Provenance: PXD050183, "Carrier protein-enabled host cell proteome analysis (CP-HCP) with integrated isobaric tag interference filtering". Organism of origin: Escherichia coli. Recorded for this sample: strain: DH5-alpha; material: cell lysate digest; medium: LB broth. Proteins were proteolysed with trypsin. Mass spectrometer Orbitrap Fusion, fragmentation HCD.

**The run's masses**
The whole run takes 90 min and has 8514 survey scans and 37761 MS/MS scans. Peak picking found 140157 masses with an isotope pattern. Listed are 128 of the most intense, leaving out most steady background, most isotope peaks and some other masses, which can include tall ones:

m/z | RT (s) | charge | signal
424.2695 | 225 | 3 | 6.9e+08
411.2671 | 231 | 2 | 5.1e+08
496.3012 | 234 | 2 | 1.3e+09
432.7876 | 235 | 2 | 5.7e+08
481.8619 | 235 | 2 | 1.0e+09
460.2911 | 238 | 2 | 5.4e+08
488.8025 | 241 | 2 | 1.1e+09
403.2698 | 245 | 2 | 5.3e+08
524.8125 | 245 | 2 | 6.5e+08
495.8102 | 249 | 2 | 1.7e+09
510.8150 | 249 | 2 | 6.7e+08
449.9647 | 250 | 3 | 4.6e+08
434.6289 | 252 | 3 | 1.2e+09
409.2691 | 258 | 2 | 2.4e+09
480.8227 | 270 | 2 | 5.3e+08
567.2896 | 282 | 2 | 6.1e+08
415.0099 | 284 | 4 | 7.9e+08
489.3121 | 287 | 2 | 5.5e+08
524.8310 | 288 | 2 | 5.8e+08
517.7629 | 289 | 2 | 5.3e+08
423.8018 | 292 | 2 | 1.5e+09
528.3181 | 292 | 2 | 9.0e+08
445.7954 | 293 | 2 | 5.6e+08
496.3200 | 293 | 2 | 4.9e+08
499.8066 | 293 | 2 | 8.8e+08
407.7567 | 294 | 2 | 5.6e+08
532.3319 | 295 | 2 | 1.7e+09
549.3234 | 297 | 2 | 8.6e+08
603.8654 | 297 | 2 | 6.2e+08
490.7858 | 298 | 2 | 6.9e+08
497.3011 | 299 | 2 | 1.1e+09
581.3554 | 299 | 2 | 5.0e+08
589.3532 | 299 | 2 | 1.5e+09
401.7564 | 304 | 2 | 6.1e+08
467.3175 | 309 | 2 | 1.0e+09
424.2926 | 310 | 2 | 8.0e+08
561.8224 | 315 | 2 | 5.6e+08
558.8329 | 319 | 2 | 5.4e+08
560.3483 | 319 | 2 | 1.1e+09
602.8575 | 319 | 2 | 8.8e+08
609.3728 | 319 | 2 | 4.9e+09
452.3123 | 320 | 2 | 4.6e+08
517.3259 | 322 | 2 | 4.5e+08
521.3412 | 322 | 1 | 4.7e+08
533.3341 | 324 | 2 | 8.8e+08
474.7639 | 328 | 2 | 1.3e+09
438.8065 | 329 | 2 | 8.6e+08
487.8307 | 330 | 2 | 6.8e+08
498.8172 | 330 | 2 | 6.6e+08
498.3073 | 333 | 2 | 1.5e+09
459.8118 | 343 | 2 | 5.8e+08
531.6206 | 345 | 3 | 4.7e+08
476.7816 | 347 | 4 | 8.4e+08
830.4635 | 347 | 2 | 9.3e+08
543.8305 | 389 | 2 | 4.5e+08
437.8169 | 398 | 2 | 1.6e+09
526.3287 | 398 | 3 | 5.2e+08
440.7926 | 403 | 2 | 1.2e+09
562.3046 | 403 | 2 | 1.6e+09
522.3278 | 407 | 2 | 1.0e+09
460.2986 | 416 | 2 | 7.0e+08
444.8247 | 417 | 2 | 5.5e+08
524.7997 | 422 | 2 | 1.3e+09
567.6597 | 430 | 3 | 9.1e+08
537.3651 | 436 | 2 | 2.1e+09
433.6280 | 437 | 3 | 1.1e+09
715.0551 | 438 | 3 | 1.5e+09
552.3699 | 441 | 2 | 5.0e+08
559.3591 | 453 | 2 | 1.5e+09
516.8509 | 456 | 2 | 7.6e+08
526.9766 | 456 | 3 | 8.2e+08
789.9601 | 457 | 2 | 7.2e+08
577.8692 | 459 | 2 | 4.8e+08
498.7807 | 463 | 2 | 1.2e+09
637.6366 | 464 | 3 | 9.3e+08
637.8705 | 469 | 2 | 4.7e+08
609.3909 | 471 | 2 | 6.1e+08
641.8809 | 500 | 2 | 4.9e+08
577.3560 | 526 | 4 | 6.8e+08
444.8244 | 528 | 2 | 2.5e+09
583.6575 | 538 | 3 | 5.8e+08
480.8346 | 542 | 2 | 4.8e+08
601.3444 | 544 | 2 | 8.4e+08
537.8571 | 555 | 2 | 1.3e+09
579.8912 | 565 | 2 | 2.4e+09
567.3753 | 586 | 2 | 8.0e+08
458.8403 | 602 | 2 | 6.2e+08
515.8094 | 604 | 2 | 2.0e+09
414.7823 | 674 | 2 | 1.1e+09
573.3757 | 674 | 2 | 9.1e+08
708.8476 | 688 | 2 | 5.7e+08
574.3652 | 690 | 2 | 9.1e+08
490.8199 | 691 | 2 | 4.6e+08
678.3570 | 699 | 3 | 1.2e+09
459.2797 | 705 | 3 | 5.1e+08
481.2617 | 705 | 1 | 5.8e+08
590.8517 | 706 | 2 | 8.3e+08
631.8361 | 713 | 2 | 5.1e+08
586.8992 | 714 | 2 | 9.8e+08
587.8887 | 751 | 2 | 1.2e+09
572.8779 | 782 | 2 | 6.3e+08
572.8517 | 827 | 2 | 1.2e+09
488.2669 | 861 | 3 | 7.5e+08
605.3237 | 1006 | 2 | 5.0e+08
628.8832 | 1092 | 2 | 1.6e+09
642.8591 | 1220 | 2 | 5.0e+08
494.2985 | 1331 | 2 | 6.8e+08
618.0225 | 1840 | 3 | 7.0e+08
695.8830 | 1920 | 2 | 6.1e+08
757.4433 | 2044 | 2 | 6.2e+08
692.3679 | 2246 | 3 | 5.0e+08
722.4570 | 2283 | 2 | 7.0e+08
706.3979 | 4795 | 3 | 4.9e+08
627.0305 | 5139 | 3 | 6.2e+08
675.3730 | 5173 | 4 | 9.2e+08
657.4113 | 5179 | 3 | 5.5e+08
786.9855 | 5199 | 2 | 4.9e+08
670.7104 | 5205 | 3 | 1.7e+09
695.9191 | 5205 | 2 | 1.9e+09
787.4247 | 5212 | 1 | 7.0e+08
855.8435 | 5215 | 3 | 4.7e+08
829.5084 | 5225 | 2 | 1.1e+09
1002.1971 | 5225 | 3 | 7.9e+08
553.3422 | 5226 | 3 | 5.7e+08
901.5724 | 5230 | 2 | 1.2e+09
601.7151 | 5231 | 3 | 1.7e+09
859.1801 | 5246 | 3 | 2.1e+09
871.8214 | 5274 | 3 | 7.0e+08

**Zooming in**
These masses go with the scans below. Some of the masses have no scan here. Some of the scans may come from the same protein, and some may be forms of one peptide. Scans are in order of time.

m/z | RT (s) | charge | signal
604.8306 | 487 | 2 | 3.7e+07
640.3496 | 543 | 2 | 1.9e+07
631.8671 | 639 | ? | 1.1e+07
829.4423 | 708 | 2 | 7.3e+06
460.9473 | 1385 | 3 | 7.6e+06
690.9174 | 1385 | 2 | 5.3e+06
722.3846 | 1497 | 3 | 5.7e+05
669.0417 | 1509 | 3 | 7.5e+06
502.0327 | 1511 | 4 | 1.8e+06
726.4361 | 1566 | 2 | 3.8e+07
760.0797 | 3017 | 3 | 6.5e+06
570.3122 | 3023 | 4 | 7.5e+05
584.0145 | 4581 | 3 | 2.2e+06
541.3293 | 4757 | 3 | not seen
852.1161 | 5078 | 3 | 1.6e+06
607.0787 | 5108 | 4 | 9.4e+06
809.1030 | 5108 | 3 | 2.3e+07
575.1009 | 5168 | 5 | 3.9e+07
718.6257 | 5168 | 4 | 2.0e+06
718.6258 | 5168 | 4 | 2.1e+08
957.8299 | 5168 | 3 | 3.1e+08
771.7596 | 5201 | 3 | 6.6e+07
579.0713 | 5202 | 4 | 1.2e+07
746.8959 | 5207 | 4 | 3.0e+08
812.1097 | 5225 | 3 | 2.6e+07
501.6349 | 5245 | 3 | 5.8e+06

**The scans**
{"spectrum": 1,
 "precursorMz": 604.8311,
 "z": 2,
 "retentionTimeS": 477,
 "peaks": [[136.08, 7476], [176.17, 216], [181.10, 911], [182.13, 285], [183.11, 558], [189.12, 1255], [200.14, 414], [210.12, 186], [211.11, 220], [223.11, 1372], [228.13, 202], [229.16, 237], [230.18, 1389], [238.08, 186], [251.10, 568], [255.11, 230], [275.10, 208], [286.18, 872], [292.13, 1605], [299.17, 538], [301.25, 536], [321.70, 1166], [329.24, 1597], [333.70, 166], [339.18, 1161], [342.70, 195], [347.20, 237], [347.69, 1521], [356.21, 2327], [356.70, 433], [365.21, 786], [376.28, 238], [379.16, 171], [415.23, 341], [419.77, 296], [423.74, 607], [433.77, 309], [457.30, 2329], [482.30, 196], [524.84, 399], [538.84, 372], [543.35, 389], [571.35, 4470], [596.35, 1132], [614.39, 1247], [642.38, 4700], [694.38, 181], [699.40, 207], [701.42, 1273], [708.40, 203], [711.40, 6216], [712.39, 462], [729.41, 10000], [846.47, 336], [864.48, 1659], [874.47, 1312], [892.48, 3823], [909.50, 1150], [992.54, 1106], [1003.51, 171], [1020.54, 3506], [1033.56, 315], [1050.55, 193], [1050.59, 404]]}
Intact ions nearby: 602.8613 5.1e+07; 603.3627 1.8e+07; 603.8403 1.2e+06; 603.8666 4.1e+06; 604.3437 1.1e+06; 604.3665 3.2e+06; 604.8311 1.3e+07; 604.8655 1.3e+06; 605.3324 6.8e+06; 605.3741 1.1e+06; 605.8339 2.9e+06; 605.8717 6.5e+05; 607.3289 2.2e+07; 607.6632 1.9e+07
Peak identities:
189.12 y2 +VA
329.24 b1 +[TMT6plex]-V
457.30 b2 +Q
571.35 b3 +N
642.38 b4 +A
729.41 b5 +S
892.48 b6 +Y
1020.54 b7 +Q
299.17 y3-H2O
711.40 b5-H2O
712.39 b5-NH3
874.47 b6-H2O
1003.51 b7-NH3
301.25 a1
543.35 a3
614.39 a4
701.42 a5
864.48 a6
992.54 a7
200.14 internal QV-CO
223.11 internal SY-CO
228.13 internal QV
251.10 internal SY
292.13 internal YQ
379.16 internal SYQ
136.08 immonium Y
Call: [TMT6plex]-VQNASYQVA (99%)
Protein: Glutamate decarboxylase beta (gadB, P69911) (or a close relative)

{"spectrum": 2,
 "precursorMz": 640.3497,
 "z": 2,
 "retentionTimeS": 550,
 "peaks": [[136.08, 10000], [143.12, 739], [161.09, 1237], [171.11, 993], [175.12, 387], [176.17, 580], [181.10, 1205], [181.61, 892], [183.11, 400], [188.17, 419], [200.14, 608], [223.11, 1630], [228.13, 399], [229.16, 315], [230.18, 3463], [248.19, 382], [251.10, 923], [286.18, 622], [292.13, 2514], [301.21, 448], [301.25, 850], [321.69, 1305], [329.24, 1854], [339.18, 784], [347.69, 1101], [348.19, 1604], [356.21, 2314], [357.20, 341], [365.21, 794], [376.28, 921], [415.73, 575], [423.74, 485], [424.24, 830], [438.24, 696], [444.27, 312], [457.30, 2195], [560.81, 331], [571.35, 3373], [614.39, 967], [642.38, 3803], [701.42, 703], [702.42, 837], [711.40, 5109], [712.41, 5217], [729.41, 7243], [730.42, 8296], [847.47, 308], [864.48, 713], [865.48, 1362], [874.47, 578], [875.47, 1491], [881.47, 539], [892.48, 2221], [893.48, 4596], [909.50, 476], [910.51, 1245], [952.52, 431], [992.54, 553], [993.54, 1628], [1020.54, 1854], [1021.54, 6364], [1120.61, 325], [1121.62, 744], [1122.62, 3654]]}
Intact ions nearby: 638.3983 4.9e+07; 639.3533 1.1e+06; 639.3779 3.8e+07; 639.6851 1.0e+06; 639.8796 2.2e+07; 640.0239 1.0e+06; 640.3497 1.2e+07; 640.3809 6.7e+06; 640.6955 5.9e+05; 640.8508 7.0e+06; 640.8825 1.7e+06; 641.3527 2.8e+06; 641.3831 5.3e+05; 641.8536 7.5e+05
Compared with scan 1, the neutral mass is about 71.04 Da heavier. The peaks in common include that scan's b1, b2, b3, b4, b5, b6 and b7.
Peak identities:
161.09 y2 +AA
329.24 b1 +[TMT6plex]-V
457.30 b2 +Q
571.35 b3 +N
642.38 b4 +A
729.41 b5 +S
892.48 b6 +Y
1020.54 b7 +Q
711.40 b5-H2O
874.47 b6-H2O
875.47 b6-NH3
301.25 a1
614.39 a4
701.42 a5
864.48 a6
992.54 a7
136.08 immonium Y
Call: [TMT6plex]-VQNASYQVAA (99%)
Protein: Glutamate decarboxylase beta (gadB, P69911) (or a close relative)

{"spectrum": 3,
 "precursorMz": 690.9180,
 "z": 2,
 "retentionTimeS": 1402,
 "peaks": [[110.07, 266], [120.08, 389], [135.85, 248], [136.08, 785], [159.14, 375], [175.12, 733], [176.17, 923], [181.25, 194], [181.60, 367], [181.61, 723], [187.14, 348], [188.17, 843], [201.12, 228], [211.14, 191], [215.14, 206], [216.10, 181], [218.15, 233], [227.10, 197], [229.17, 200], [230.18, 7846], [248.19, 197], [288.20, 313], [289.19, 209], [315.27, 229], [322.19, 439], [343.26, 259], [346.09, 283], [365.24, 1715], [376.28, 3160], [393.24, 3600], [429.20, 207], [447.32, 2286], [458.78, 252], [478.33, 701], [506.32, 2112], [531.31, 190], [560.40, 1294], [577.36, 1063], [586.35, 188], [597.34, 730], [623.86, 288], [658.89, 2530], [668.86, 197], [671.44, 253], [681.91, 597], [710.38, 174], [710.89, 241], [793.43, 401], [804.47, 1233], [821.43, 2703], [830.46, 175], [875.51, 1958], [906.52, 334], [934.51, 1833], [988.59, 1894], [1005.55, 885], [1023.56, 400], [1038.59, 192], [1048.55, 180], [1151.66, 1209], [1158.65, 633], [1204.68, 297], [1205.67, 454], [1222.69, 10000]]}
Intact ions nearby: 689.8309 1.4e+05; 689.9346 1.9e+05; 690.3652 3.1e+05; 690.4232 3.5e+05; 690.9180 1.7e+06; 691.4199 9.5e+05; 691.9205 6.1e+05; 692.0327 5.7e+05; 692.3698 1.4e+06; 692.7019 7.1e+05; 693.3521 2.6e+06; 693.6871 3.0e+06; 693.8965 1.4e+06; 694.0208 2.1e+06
Peak identities:
376.28 y1 +K[TMT6plex]
447.32 y2 +A
560.40 y3 +I
804.47 y5 +DE
875.51 y6 +A
988.59 y7 +L
393.24 b1 +[TMT6plex]-Y
506.32 b2 +L
577.36 b3 +A
821.43 b5 +DE
934.51 b6 +I
1005.55 b7 +A
671.44 y4-H2O
365.24 a1
478.33 a2
793.43 a5
906.52 a6
681.91 precursor-H2O^2
136.08 immonium Y
Call: [TMT6plex]-YLADEIAK[TMT6plex] (99%)
Protein: Glutamate decarboxylase beta (gadB, P69911) (or a close relative)

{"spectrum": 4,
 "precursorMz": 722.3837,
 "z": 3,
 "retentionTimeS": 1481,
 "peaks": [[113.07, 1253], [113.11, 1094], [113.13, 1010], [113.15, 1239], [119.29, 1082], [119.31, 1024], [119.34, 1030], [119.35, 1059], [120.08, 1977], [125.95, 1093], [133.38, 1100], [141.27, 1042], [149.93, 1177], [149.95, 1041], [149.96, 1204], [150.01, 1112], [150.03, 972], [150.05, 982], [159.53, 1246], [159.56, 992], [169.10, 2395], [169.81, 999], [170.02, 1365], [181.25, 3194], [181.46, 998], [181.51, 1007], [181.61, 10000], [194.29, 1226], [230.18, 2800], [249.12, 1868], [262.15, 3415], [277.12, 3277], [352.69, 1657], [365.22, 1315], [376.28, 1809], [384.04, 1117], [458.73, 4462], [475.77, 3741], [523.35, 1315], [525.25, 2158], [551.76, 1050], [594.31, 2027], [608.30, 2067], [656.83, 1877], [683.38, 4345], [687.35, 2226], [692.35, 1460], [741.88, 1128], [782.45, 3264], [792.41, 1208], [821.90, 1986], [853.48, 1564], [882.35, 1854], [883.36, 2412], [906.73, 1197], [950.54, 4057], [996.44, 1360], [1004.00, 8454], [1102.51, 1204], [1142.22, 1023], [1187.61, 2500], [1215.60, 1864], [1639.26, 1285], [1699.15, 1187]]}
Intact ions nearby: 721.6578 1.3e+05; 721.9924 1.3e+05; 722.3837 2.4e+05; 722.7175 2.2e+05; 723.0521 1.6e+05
Peak identities:
523.35 y2 +FK[TMT6plex]
683.38 y3 +C[Carbamidomethyl]
782.45 y4 +V
853.48 y5 +A
950.54 y6 +P
475.77 y6^2
352.69 b4^2
458.73 b6^2 +PD
1102.51 b8 +EG
551.76 b8^2
1215.60 b9 +I
608.30 b9^2
656.83 b10^2 +P
692.35 b11^2 +A
741.88 b12^2 +V
821.90 b13^2 +C[Carbamidomethyl]
687.35 b4-NH3
1187.61 a9
120.08 immonium F
Call: [TMT6plex]-C[Carbamidomethyl]TGRPDEGIPAVC[Carbamidomethyl]FK[TMT6plex] (99%)
Protein: Glutamate decarboxylase beta (gadB, P69911) (or a close relative)

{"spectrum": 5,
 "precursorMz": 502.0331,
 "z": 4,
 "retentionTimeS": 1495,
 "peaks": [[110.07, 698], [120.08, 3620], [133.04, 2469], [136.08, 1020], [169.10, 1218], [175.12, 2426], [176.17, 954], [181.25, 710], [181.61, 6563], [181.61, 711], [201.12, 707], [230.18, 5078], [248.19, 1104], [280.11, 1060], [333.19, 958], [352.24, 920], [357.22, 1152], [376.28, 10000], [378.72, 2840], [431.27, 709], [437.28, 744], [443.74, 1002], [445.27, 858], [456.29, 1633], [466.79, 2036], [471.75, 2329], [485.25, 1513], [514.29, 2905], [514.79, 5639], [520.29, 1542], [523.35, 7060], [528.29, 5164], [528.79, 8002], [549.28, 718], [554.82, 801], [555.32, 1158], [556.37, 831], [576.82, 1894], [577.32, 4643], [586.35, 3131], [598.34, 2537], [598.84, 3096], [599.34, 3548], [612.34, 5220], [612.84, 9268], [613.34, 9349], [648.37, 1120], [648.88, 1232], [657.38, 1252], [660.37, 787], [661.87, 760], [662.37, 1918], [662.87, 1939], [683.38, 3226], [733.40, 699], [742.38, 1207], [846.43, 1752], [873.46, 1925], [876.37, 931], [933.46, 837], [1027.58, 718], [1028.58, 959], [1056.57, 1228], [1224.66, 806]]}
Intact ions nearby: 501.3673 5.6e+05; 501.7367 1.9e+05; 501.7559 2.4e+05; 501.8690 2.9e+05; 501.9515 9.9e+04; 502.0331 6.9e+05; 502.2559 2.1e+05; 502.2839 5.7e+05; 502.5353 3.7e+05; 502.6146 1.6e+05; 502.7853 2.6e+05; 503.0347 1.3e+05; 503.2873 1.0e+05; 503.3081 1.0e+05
Against scan 4, the neutral mass is about 160.03 Da lighter. The peaks in common include scan 4's y2 and y3. Shifted by that mass, divided by the ion's charge: that scan's b6^2 to 378.72 (b5^2 here), b8^2 to 471.75 (b7^2 here), b9^2 to 528.29 (b8^2 here), b10^2 to 576.82 (b9^2 here), b11^2 to 612.34 (b10^2 here).
Peak identities:
376.28 y1 +K[TMT6plex]
523.35 y2 +F
683.38 y3 +C[Carbamidomethyl]
378.72 b5^2
471.75 b7^2 +EG
528.29 b8^2 +I
576.82 b9^2 +P
612.34 b10^2 +A
661.87 b11^2 +V
120.08 immonium F
133.04 immonium C(cam)
Call: [TMT6plex]-TGRPDEGIPAVC[Carbamidomethyl]FK[TMT6plex] (99%)
Protein: Glutamate decarboxylase beta (gadB, P69911) (or a close relative)

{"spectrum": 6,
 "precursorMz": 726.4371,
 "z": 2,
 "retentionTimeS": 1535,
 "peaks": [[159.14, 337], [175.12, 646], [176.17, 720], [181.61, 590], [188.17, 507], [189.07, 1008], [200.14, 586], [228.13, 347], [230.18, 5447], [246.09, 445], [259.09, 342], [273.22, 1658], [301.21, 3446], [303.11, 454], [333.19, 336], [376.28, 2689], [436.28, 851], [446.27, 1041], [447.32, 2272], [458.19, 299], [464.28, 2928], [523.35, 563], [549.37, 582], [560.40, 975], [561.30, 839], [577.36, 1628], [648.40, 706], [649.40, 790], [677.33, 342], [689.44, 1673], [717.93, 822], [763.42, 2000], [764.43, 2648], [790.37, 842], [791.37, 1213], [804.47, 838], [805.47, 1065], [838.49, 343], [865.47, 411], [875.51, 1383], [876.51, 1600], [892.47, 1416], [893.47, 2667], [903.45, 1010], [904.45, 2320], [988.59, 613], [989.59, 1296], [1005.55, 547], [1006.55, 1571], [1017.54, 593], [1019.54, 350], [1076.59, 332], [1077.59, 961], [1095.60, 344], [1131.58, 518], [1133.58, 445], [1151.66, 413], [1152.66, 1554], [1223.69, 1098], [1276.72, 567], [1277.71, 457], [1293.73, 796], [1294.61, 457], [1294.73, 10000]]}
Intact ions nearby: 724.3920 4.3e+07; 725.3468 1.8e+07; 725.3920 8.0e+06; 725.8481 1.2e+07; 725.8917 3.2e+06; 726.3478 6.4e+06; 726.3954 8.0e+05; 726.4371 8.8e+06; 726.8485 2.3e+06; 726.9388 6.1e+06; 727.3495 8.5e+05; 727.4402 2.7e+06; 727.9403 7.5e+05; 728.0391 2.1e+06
Relative to scan 3, this peptide measures about 71.04 Da heavier. Recurring here: that scan's y1, y2, y3, y5, y6 and y7. Moved by the same mass: that scan's b1 to 464.28 (b2 here), b2 to 577.36 (b3 here), b3 to 648.40 (b4 here), b5 to 892.47 (b6 here), b6 to 1005.55 (b7 here).
Peak identities:
376.28 y1 +K[TMT6plex]
447.32 y2 +A
560.40 y3 +I
689.44 y4 +E
804.47 y5 +D
875.51 y6 +A
988.59 y7 +L
1151.66 y8 +Y
301.21 b1 +[TMT6plex]-A
464.28 b2 +Y
577.36 b3 +L
648.40 b4 +A
763.42 b5 +D
892.47 b6 +E
1005.55 b7 +I
1076.59 b8 +A
446.27 b2-H2O
273.22 a1
436.28 a2
549.37 a3
717.93 precursor-NH3^2
Call: [TMT6plex]-AYLADEIAK[TMT6plex] (99%)
Protein: Glutamate decarboxylase beta (gadB, P69911) (or a close relative)

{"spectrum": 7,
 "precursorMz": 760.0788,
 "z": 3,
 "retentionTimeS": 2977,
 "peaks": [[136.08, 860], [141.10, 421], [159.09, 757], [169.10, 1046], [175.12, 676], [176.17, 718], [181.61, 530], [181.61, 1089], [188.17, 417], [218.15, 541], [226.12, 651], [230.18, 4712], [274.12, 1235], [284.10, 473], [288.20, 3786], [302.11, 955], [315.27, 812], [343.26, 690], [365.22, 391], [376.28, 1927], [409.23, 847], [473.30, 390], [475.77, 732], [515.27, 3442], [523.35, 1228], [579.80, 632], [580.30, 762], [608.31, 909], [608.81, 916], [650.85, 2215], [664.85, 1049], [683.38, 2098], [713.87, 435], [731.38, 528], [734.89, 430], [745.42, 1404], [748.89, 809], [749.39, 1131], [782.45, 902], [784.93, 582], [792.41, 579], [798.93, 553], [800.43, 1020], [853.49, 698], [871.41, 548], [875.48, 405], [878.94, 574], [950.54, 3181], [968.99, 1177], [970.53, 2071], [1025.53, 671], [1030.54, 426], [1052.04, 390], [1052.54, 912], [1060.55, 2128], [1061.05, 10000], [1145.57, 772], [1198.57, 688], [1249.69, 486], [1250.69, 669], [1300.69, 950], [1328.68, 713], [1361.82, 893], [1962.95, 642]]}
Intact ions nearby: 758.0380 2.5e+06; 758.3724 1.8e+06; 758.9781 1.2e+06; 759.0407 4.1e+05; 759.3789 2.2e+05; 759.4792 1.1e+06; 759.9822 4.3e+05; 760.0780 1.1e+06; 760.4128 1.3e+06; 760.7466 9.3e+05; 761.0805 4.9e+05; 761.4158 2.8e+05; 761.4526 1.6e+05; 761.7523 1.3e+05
Compared with scan 4, this peptide measures about 113.09 Da heavier. Recurring here: scan 4's y2, y3, y4, y5, y6 and y6^2. Moved by the same mass, divided by the ion's charge: scan 4's b4^2 to 409.23 (b5^2 here), b6^2 to 515.27 (b7^2 here), b8^2 to 608.31 (b9^2 here), b9 to 1328.68 (b10 here), b9^2 to 664.85 (b10^2 here).
Peak identities:
376.28 y1 +K[TMT6plex]
523.35 y2 +F
683.38 y3 +C[Carbamidomethyl]
782.45 y4 +V
853.49 y5 +A
950.54 y6 +P
475.77 y6^2
1249.69 y9 +EGI
731.38 y11^2 +PD
343.26 b1 +[TMT6plex]-I
409.23 b5^2
515.27 b7^2 +PD
579.80 b8^2 +E
608.31 b9^2 +G
1328.68 b10 +I
664.85 b10^2
748.89 b12^2 +PA
800.43 b5-NH3
1198.57 b9-NH3
1300.69 a10
580.30 b8^2 isotope
608.81 b9^2 isotope
749.39 b12^2 isotope
1250.69 y9 isotope
Call: [TMT6plex]-IC[Carbamidomethyl]TGRPDEGIPAVC[Carbamidomethyl]FK[TMT6plex] (99%)
Protein: Glutamate decarboxylase beta (gadB, P69911) (or a close relative)

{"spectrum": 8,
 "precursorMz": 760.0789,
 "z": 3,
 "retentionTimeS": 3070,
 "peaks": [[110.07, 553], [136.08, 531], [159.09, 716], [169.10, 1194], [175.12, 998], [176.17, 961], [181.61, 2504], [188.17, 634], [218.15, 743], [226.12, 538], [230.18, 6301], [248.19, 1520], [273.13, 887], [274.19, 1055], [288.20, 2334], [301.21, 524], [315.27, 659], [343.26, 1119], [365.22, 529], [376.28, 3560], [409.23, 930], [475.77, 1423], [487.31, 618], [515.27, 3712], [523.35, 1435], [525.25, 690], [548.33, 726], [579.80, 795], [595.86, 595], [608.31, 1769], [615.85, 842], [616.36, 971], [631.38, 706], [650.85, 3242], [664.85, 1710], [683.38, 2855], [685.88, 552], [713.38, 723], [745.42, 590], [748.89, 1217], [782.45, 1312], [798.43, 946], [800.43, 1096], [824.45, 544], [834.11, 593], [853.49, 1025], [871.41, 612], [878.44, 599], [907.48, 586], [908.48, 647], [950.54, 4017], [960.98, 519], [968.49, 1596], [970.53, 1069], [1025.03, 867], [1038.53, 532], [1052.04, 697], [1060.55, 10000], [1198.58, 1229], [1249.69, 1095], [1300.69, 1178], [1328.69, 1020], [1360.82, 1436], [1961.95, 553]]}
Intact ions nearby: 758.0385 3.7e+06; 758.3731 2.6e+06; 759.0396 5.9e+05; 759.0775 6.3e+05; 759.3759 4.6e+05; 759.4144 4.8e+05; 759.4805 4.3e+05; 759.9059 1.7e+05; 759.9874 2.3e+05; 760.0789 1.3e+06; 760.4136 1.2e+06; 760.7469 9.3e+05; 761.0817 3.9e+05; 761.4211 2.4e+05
The same precursor as scan 7, but 2 min later. Recurring here: that scan's y1, y2, y3, y4, y5, y6, y6^2 and y9.
Peak identities:
376.28 y1 +K[TMT6plex]
523.35 y2 +F
683.38 y3 +C[Carbamidomethyl]
782.45 y4 +V
853.49 y5 +A
950.54 y6 +P
475.77 y6^2
1249.69 y9 +EGI
968.49 y15^2
343.26 b1 +[TMT6plex]-I
409.23 b5^2
515.27 b7^2 +PD
579.80 b8^2 +E
608.31 b9^2 +G
1328.69 b10 +I
664.85 b10^2
713.38 b11^2 +P
748.89 b12^2 +A
798.43 b13^2 +V
878.44 b14^2 +C[Carbamidomethyl]
800.43 b5-NH3
1198.58 b9-NH3
1300.69 a10
169.10 internal PA
Call: [TMT6plex]-IC[Carbamidomethyl]TGRPDEGIPAVC[Carbamidomethyl]FK[TMT6plex] (99%)
Protein: Glutamate decarboxylase beta (gadB, P69911) (or a close relative)

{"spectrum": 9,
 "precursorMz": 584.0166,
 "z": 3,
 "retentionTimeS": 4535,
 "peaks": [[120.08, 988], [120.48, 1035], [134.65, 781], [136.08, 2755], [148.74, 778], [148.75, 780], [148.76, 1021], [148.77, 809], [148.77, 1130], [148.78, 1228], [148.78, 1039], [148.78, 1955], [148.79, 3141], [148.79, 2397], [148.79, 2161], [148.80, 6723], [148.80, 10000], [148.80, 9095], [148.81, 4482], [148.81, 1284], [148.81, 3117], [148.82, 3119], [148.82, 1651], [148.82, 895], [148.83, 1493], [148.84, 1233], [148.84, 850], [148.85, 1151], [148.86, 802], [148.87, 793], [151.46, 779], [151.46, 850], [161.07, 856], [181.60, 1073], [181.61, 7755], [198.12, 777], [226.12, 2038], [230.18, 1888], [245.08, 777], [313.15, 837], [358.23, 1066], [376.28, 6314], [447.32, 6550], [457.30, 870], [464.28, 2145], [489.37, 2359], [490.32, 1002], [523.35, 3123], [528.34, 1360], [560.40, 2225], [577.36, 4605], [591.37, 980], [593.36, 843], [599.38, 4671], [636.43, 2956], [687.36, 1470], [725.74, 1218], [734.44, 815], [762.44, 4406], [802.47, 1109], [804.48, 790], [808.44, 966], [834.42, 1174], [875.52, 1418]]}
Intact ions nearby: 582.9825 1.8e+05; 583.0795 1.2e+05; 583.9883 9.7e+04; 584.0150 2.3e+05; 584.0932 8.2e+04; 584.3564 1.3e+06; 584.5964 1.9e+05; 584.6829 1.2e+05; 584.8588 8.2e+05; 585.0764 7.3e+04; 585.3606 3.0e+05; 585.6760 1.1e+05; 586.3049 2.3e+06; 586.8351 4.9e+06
Relative to scan 6, the neutral mass is about 298.17 Da heavier. The peaks in common include scan 6's y1, y2, y3 and y5. Shifted by that mass: scan 6's b1 to 599.38 (b4 here), b2 to 762.44 (b5 here), b3 to 875.52 (b6 here).
Peak identities:
376.28 y1 +K[TMT6plex]
447.32 y2 +A
560.40 y3 +I
804.48 y5 +DE
358.23 b1 +[TMT6plex]-Q
457.30 b2 +V
528.34 b3 +A
599.38 b4 +A
762.44 b5 +Y
875.52 b6 +L
734.44 a5
136.08 immonium Y
Call: [TMT6plex]-QVAAYLADEIAK[TMT6plex] (99%)
Protein: Glutamate decarboxylase beta (gadB, P69911) (or a close relative)

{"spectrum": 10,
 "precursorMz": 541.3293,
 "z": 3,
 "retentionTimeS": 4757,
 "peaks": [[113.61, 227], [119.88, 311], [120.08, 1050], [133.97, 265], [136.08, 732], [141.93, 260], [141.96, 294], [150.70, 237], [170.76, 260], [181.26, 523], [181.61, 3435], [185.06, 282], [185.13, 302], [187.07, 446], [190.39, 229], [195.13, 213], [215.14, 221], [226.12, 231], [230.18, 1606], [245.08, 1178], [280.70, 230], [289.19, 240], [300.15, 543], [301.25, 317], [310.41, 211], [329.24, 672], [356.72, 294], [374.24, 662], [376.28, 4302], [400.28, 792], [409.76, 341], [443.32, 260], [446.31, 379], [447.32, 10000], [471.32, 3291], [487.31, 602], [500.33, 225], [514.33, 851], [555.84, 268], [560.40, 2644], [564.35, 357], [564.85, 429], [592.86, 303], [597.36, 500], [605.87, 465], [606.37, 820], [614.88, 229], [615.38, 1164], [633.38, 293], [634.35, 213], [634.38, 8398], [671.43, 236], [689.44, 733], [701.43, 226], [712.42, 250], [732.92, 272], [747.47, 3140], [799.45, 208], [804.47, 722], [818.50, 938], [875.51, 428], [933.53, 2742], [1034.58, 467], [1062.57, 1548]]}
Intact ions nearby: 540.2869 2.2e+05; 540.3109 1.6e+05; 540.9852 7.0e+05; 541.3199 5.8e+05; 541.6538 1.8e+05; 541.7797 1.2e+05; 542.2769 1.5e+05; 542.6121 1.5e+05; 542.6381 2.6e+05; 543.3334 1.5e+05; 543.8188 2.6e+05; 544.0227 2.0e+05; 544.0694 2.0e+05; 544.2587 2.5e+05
Compared with scan 9, this peptide measures about 128.06 Da lighter. The peaks in common include that scan's y1, y2, y3 and y5. Shifted by that mass: that scan's b2 to 329.24 (b1 here), b3 to 400.28 (b2 here), b4 to 471.32 (b3 here), b5 to 634.38 (b4 here), b6 to 747.47 (b5 here).
Peak identities:
376.28 y1 +K[TMT6plex]
447.32 y2 +A
560.40 y3 +I
280.70 y3^2
689.44 y4 +E
804.47 y5 +D
875.51 y6 +A
329.24 b1 +[TMT6plex]-V
400.28 b2 +A
471.32 b3 +A
634.38 b4 +Y
747.47 b5 +L
818.50 b6 +A
933.53 b7 +D
1062.57 b8 +E
671.43 y4-H2O
301.25 a1
443.32 a3
1034.58 a8
185.13 internal LA
187.07 internal AD
136.08 immonium Y
Call: [TMT6plex]-VAAYLADEIAK[TMT6plex] (99%)
Protein: Glutamate decarboxylase beta (gadB, P69911) (or a close relative)

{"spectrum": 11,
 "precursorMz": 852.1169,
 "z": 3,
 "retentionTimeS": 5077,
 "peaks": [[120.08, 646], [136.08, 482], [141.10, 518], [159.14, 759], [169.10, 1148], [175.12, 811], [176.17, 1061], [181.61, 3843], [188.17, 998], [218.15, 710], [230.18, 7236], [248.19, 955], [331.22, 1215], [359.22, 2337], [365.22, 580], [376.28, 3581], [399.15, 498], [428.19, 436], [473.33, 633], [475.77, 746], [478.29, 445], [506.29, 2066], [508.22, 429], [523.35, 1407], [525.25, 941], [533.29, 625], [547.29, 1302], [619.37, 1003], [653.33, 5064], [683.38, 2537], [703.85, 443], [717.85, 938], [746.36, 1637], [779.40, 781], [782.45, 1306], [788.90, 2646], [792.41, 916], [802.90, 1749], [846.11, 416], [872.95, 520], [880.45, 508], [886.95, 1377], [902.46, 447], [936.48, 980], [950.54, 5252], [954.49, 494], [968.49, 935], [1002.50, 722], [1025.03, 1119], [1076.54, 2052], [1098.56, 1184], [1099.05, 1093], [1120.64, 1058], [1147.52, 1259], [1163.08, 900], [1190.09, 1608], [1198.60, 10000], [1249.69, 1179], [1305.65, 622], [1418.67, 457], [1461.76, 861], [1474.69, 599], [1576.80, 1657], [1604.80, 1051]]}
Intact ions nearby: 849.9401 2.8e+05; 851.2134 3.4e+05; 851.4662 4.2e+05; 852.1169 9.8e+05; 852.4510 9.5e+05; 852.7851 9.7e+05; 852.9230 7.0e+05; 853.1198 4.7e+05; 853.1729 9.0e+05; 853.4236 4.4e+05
Compared with scan 8, the neutral mass is about 276.11 Da heavier. Recurring here: scan 8's y1, y2, y3, y4, y6, y6^2, y9 and y15^2. Shifted by that mass, divided by the ion's charge: that scan's b1 to 619.37 (b3 here), b5^2 to 547.29 (b7^2 here), b7^2 to 653.33 (b9^2 here), b8^2 to 717.85 (b10^2 here), b9^2 to 746.36 (b11^2 here).
Peak identities:
376.28 y1 +K[TMT6plex]
523.35 y2 +F
683.38 y3 +C[Carbamidomethyl]
782.45 y4 +V
950.54 y6 +PA
475.77 y6^2
1120.64 y8 +GI
1249.69 y9 +E
1461.76 y11 +PD
968.49 y15^2
1025.03 y16^2 +I
1098.56 y17^2 +F
359.22 b1 +[TMT6plex]-E
506.29 b2 +F
619.37 b3 +I
779.40 b4 +C[Carbamidomethyl]
880.45 b5 +T
547.29 b7^2 +GR
1305.65 b9 +PD
653.33 b9^2
717.85 b10^2 +E
746.36 b11^2 +G
1604.80 b12 +I
802.90 b12^2
886.95 b14^2 +PA
936.48 b15^2 +V
1076.54 b7-NH3
1474.69 b11-NH3
331.22 a1
478.29 a2
1576.80 a12
846.11 precursor-H2O^3
141.10 internal PA-CO
169.10 internal PA
399.15 internal PDEG
428.19 internal PAVC[Carbamidomethyl]
120.08 immonium F
Call: [TMT6plex]-EFIC[Carbamidomethyl]TGRPDEGIPAVC[Carbamidomethyl]FK[TMT6plex] (99%)
Protein: Glutamate decarboxylase beta (gadB, P69911) (or a close relative)

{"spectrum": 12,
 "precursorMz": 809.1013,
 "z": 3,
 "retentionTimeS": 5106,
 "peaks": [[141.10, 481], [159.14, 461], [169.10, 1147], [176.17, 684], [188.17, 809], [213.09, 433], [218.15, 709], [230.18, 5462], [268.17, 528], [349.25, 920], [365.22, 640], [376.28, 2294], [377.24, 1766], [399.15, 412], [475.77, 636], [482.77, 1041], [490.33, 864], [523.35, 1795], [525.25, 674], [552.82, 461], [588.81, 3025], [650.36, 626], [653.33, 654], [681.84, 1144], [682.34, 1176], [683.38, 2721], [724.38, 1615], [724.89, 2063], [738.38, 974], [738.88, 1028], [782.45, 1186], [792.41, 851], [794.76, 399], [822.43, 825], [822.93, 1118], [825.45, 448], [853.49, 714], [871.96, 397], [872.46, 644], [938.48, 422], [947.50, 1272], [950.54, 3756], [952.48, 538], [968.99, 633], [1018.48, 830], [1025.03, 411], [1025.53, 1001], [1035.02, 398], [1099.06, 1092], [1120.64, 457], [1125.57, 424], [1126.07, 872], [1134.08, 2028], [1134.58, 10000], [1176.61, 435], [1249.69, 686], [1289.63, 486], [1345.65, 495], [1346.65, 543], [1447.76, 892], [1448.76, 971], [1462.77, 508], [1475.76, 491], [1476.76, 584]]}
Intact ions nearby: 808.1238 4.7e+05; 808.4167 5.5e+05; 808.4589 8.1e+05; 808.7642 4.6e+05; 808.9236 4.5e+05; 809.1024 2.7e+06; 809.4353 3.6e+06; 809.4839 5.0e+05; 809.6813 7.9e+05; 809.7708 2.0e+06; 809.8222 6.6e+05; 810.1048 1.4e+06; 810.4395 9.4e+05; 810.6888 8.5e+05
Relative to scan 11, this peptide measures about 129.05 Da lighter. The peaks in common include scan 11's y2, y3, y4, y6, y6^2, y8, y9 and y16^2. Shifted by that mass, divided by the ion's charge: that scan's b2 to 377.24 (b1 here), b3 to 490.33 (b2 here), b4 to 650.36 (b3 here), b7^2 to 482.77 (b6^2 here), b9 to 1176.61 (b8 here).
Peak identities:
376.28 y1 +K[TMT6plex]
523.35 y2 +F
683.38 y3 +C[Carbamidomethyl]
782.45 y4 +V
853.49 y5 +A
950.54 y6 +P
475.77 y6^2
1120.64 y8 +GI
1249.69 y9 +E
1025.03 y16^2
377.24 b1 +[TMT6plex]-F
490.33 b2 +I
650.36 b3 +C[Carbamidomethyl]
482.77 b6^2 +TGR
1176.61 b8 +PD
588.81 b8^2
653.33 b9^2 +E
681.84 b10^2 +G
1475.76 b11 +I
738.38 b11^2
822.43 b13^2 +PA
871.96 b14^2 +V
947.50 b6-NH3
1345.65 b10-NH3
349.25 a1
1447.76 a11
268.17 internal GIP
399.15 internal PDEG
682.34 b10^2 isotope
738.88 b11^2 isotope
822.93 b13^2 isotope
872.46 b14^2 isotope
1346.65 b10-NH3 isotope
1448.76 a11 isotope
1476.76 b11 isotope
Call: [TMT6plex]-FIC[Carbamidomethyl]TGRPDEGIPAVC[Carbamidomethyl]FK[TMT6plex] (99%)
Protein: Glutamate decarboxylase beta (gadB, P69911) (or a close relative)

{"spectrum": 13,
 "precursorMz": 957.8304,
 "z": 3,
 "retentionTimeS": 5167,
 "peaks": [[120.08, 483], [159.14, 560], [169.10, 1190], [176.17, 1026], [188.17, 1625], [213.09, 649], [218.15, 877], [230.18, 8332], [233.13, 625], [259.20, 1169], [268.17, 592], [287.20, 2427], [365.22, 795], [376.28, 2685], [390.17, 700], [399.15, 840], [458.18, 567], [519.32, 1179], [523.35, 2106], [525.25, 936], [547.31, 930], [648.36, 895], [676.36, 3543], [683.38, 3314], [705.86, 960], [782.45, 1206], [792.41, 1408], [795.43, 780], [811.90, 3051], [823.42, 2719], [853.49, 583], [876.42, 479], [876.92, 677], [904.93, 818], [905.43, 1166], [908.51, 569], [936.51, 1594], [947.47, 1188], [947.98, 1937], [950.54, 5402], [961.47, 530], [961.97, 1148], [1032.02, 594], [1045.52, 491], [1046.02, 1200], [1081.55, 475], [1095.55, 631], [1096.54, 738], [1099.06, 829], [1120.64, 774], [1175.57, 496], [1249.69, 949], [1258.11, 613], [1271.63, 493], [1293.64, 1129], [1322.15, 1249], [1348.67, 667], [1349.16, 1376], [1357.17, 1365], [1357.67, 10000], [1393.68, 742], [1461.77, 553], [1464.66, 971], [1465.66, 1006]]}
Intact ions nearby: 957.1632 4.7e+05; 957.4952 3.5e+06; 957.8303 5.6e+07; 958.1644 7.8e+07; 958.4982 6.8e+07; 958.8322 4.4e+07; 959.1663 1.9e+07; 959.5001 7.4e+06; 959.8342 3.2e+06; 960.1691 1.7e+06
Against scan 11, this peptide measures about 317.14 Da heavier. Recurring here: scan 11's y1, y2, y3, y4, y6, y8, y9 and y11. Moved by the same mass, divided by the ion's charge: scan 11's b1 to 676.36 (b4 here), b2 to 823.42 (b5 here), b3 to 936.51 (b6 here), b4 to 1096.54 (b7 here), b7^2 to 705.86 (b10^2 here).
Peak identities:
376.28 y1 +K[TMT6plex]
523.35 y2 +F
683.38 y3 +C[Carbamidomethyl]
782.45 y4 +V
853.49 y5 +A
950.54 y6 +P
1120.64 y8 +GI
1249.69 y9 +E
1461.77 y11 +PD
287.20 b1 +[TMT6plex]-G
547.31 b3 +PY
676.36 b4 +E
823.42 b5 +F
936.51 b6 +I
1096.54 b7 +C[Carbamidomethyl]
705.86 b10^2 +TGR
811.90 b12^2 +PD
876.42 b13^2 +E
904.93 b14^2 +G
961.47 b15^2 +I
1045.52 b17^2 +PA
1393.68 b10-NH3
519.32 a3
648.36 a4
795.43 a5
908.51 a6
268.17 internal GIP
390.17 internal PYE
399.15 internal PDEG
120.08 immonium F
876.92 b13^2 isotope
905.43 b14^2 isotope
961.97 b15^2 isotope
1046.02 b17^2 isotope
Call: [TMT6plex]-GPYEFIC[Carbamidomethyl]TGRPDEGIPAVC[Carbamidomethyl]FK[TMT6plex] (99%)
Protein: Glutamate decarboxylase beta (gadB, P69911) (or a close relative)

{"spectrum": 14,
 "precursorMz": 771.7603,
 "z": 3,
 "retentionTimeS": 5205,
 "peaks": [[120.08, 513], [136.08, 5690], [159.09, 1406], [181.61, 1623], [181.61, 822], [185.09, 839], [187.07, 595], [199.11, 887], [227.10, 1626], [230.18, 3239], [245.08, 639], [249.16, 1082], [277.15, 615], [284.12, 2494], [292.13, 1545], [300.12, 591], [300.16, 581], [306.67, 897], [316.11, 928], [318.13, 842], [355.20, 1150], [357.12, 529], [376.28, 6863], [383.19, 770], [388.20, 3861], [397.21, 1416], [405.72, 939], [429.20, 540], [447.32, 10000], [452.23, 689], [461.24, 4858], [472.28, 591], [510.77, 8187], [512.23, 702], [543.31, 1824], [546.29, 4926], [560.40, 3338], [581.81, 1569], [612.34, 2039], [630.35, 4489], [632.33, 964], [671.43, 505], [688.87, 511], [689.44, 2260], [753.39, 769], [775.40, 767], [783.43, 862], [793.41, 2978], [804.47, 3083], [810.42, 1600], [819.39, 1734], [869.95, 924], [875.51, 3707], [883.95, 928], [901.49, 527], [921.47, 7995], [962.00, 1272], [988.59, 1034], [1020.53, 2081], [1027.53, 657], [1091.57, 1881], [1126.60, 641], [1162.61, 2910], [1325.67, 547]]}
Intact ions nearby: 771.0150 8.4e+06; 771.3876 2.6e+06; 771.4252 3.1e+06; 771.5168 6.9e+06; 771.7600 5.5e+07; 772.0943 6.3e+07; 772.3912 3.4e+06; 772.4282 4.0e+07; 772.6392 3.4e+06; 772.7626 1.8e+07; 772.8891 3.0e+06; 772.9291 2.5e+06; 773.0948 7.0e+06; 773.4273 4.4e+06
Compared with scan 9, the neutral mass is about 563.23 Da heavier. Shared peaks include scan 9's y1, y2, y3 and y5. Moved by the same mass: that scan's b1 to 921.47 (b6 here), b2 to 1020.53 (b7 here), b3 to 1091.57 (b8 here), b4 to 1162.61 (b9 here), b5 to 1325.67 (b10 here).
Peak identities:
376.28 y1 +K[TMT6plex]
447.32 y2 +A
560.40 y3 +I
689.44 y4 +E
804.47 y5 +D
875.51 y6 +A
988.59 y7 +L
472.28 b2 +[TMT6plex]-QN
543.31 b3 +A
630.35 b4 +S
793.41 b5 +Y
921.47 b6 +Q
1020.53 b7 +V
1091.57 b8 +A
1162.61 b9 +A
1325.67 b10 +Y
671.43 y4-H2O
612.34 b4-H2O
775.40 b5-H2O
187.07 internal AD
245.08 internal DE
249.16 internal YL-CO
277.15 internal YL
292.13 internal YQ
300.16 internal LAD
316.11 internal ADE
429.20 internal LADE
136.08 immonium Y
Call: [TMT6plex]-QNASYQVAAYLADEIAK[TMT6plex] (99%)
Protein: Glutamate decarboxylase beta (gadB, P69911) (or a close relative)

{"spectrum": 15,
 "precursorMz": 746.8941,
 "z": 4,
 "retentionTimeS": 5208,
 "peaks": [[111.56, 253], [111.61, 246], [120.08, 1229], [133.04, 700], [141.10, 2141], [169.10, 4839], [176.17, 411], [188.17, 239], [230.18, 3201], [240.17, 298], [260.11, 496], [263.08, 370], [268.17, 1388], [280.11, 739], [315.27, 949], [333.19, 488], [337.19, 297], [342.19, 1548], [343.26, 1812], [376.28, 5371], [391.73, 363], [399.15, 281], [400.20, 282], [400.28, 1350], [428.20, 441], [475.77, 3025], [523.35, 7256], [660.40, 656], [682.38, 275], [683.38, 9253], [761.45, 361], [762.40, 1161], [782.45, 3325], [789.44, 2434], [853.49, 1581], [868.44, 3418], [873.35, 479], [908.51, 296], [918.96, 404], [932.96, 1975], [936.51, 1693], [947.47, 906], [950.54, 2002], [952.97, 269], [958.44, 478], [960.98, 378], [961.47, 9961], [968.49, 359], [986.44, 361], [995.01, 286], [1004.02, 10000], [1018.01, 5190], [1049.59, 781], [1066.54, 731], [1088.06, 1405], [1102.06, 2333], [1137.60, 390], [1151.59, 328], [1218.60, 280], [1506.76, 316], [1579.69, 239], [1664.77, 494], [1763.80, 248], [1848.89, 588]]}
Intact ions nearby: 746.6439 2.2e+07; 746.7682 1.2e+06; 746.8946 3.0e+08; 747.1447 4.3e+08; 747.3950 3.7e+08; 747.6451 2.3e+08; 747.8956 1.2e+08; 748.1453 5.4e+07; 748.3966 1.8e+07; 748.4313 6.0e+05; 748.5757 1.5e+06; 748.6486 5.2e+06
Against scan 13, this peptide measures about 113.08 Da heavier. Recurring here: scan 13's y1, y2, y3, y4, y5 and y6. Moved by the same mass: that scan's b1 to 400.28 (b2 here), b3 to 660.40 (b4 here), b4 to 789.44 (b5 here), b5 to 936.51 (b6 here), b6 to 1049.59 (b7 here).
Peak identities:
376.28 y1 +K[TMT6plex]
523.35 y2 +F
683.38 y3 +C[Carbamidomethyl]
342.19 y3^2
782.45 y4 +V
391.73 y4^2
853.49 y5 +A
950.54 y6 +P
475.77 y6^2
968.49 y15^2
343.26 b1 +[TMT6plex]-L
400.28 b2 +G
660.40 b4 +PY
789.44 b5 +E
936.51 b6 +F
1049.59 b7 +I
762.40 b11^2
868.44 b13^2 +PD
932.96 b14^2 +E
961.47 b15^2 +G
1018.01 b16^2 +I
1066.54 b17^2 +P
1102.06 b18^2 +A
1151.59 b19^2 +V
1506.76 b11-NH3
952.97 b15-NH3^2
315.27 a1
761.45 a5
908.51 a6
141.10 internal PA-CO
169.10 internal PA
260.11 internal VC[Carbamidomethyl]
268.17 internal GIP
399.15 internal PDEG
428.20 internal PAVC[Carbamidomethyl]
120.08 immonium F
133.04 immonium C(cam)
Call: [TMT6plex]-LGPYEFIC[Carbamidomethyl]TGRPDEGIPAVC[Carbamidomethyl]FK[TMT6plex] (99%)
Protein: Glutamate decarboxylase beta (gadB, P69911) (or a close relative)

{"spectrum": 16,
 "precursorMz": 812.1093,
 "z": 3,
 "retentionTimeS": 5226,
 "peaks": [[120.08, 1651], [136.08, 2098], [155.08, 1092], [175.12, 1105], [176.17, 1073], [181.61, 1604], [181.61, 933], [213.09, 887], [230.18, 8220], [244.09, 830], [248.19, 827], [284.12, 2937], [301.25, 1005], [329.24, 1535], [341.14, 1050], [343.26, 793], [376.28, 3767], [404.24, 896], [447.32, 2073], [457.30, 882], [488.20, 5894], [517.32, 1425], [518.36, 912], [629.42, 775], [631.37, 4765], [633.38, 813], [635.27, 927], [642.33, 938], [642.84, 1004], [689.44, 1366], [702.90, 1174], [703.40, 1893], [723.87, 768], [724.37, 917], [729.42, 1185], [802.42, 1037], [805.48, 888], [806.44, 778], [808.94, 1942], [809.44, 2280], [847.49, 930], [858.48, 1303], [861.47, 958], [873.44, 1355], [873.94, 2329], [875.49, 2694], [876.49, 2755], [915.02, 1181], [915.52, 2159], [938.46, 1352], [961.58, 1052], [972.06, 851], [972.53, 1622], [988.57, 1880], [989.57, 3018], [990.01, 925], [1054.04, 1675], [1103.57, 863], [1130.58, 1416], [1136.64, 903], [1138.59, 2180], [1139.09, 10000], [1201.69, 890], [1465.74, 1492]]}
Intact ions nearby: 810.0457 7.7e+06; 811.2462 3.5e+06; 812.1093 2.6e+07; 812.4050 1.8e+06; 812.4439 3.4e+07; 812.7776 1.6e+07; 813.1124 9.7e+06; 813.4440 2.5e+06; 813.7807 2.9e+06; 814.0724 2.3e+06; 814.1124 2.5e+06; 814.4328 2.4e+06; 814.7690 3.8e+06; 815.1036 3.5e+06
Peak identities: none made
Call: no confident match

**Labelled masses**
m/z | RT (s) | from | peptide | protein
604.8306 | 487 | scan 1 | [TMT6plex]-VQNASYQVA | gadB (or a close relative)
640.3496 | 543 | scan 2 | [TMT6plex]-VQNASYQVAA | gadB (or a close relative)
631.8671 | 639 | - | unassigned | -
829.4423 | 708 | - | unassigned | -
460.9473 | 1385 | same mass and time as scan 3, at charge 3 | [TMT6plex]-YLADEIAK[TMT6plex] | gadB (or a close relative)
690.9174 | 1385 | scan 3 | [TMT6plex]-YLADEIAK[TMT6plex] | gadB (or a close relative)
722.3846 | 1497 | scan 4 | [TMT6plex]-C[Carbamidomethyl]TGRPDEGIPAVC[Carbamidomethyl]FK[TMT6plex] | gadB (or a close relative)
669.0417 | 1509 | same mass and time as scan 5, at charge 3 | [TMT6plex]-TGRPDEGIPAVC[Carbamidomethyl]FK[TMT6plex] | gadB (or a close relative)
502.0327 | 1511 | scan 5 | [TMT6plex]-TGRPDEGIPAVC[Carbamidomethyl]FK[TMT6plex] | gadB (or a close relative)
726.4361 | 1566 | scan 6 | [TMT6plex]-AYLADEIAK[TMT6plex] | gadB (or a close relative)
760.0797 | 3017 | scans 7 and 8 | [TMT6plex]-IC[Carbamidomethyl]TGRPDEGIPAVC[Carbamidomethyl]FK[TMT6plex] | gadB (or a close relative)
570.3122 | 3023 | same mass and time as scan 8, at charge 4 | [TMT6plex]-IC[Carbamidomethyl]TGRPDEGIPAVC[Carbamidomethyl]FK[TMT6plex] | gadB (or a close relative)
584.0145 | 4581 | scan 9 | [TMT6plex]-QVAAYLADEIAK[TMT6plex] | gadB (or a close relative)
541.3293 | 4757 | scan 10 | [TMT6plex]-VAAYLADEIAK[TMT6plex] | gadB (or a close relative)
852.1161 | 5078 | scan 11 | [TMT6plex]-EFIC[Carbamidomethyl]TGRPDEGIPAVC[Carbamidomethyl]FK[TMT6plex] | gadB (or a close relative)
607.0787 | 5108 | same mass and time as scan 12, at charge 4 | [TMT6plex]-FIC[Carbamidomethyl]TGRPDEGIPAVC[Carbamidomethyl]FK[TMT6plex] | gadB (or a close relative)
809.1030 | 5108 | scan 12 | [TMT6plex]-FIC[Carbamidomethyl]TGRPDEGIPAVC[Carbamidomethyl]FK[TMT6plex] | gadB (or a close relative)
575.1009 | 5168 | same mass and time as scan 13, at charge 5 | [TMT6plex]-GPYEFIC[Carbamidomethyl]TGRPDEGIPAVC[Carbamidomethyl]FK[TMT6plex] | gadB (or a close relative)
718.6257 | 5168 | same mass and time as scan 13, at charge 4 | [TMT6plex]-GPYEFIC[Carbamidomethyl]TGRPDEGIPAVC[Carbamidomethyl]FK[TMT6plex] | gadB (or a close relative)
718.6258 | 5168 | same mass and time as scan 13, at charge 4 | [TMT6plex]-GPYEFIC[Carbamidomethyl]TGRPDEGIPAVC[Carbamidomethyl]FK[TMT6plex] | gadB (or a close relative)
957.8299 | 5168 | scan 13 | [TMT6plex]-GPYEFIC[Carbamidomethyl]TGRPDEGIPAVC[Carbamidomethyl]FK[TMT6plex] | gadB (or a close relative)
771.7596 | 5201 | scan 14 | [TMT6plex]-QNASYQVAAYLADEIAK[TMT6plex] | gadB (or a close relative)
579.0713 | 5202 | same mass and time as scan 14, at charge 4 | [TMT6plex]-QNASYQVAAYLADEIAK[TMT6plex] | gadB (or a close relative)
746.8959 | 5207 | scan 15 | [TMT6plex]-LGPYEFIC[Carbamidomethyl]TGRPDEGIPAVC[Carbamidomethyl]FK[TMT6plex] | gadB (or a close relative)
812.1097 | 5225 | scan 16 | unassigned | -
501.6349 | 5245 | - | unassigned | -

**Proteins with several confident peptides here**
- Scans 1, 2, 3, 4, 5, 6, 7, 8, 9, 10, 11, 12, 13, 14 and 15: 14 peptides of Glutamate decarboxylase beta (gadB, P69911). These scans cover residues 342-381 of its 466 residues. Each could also come from a close relative.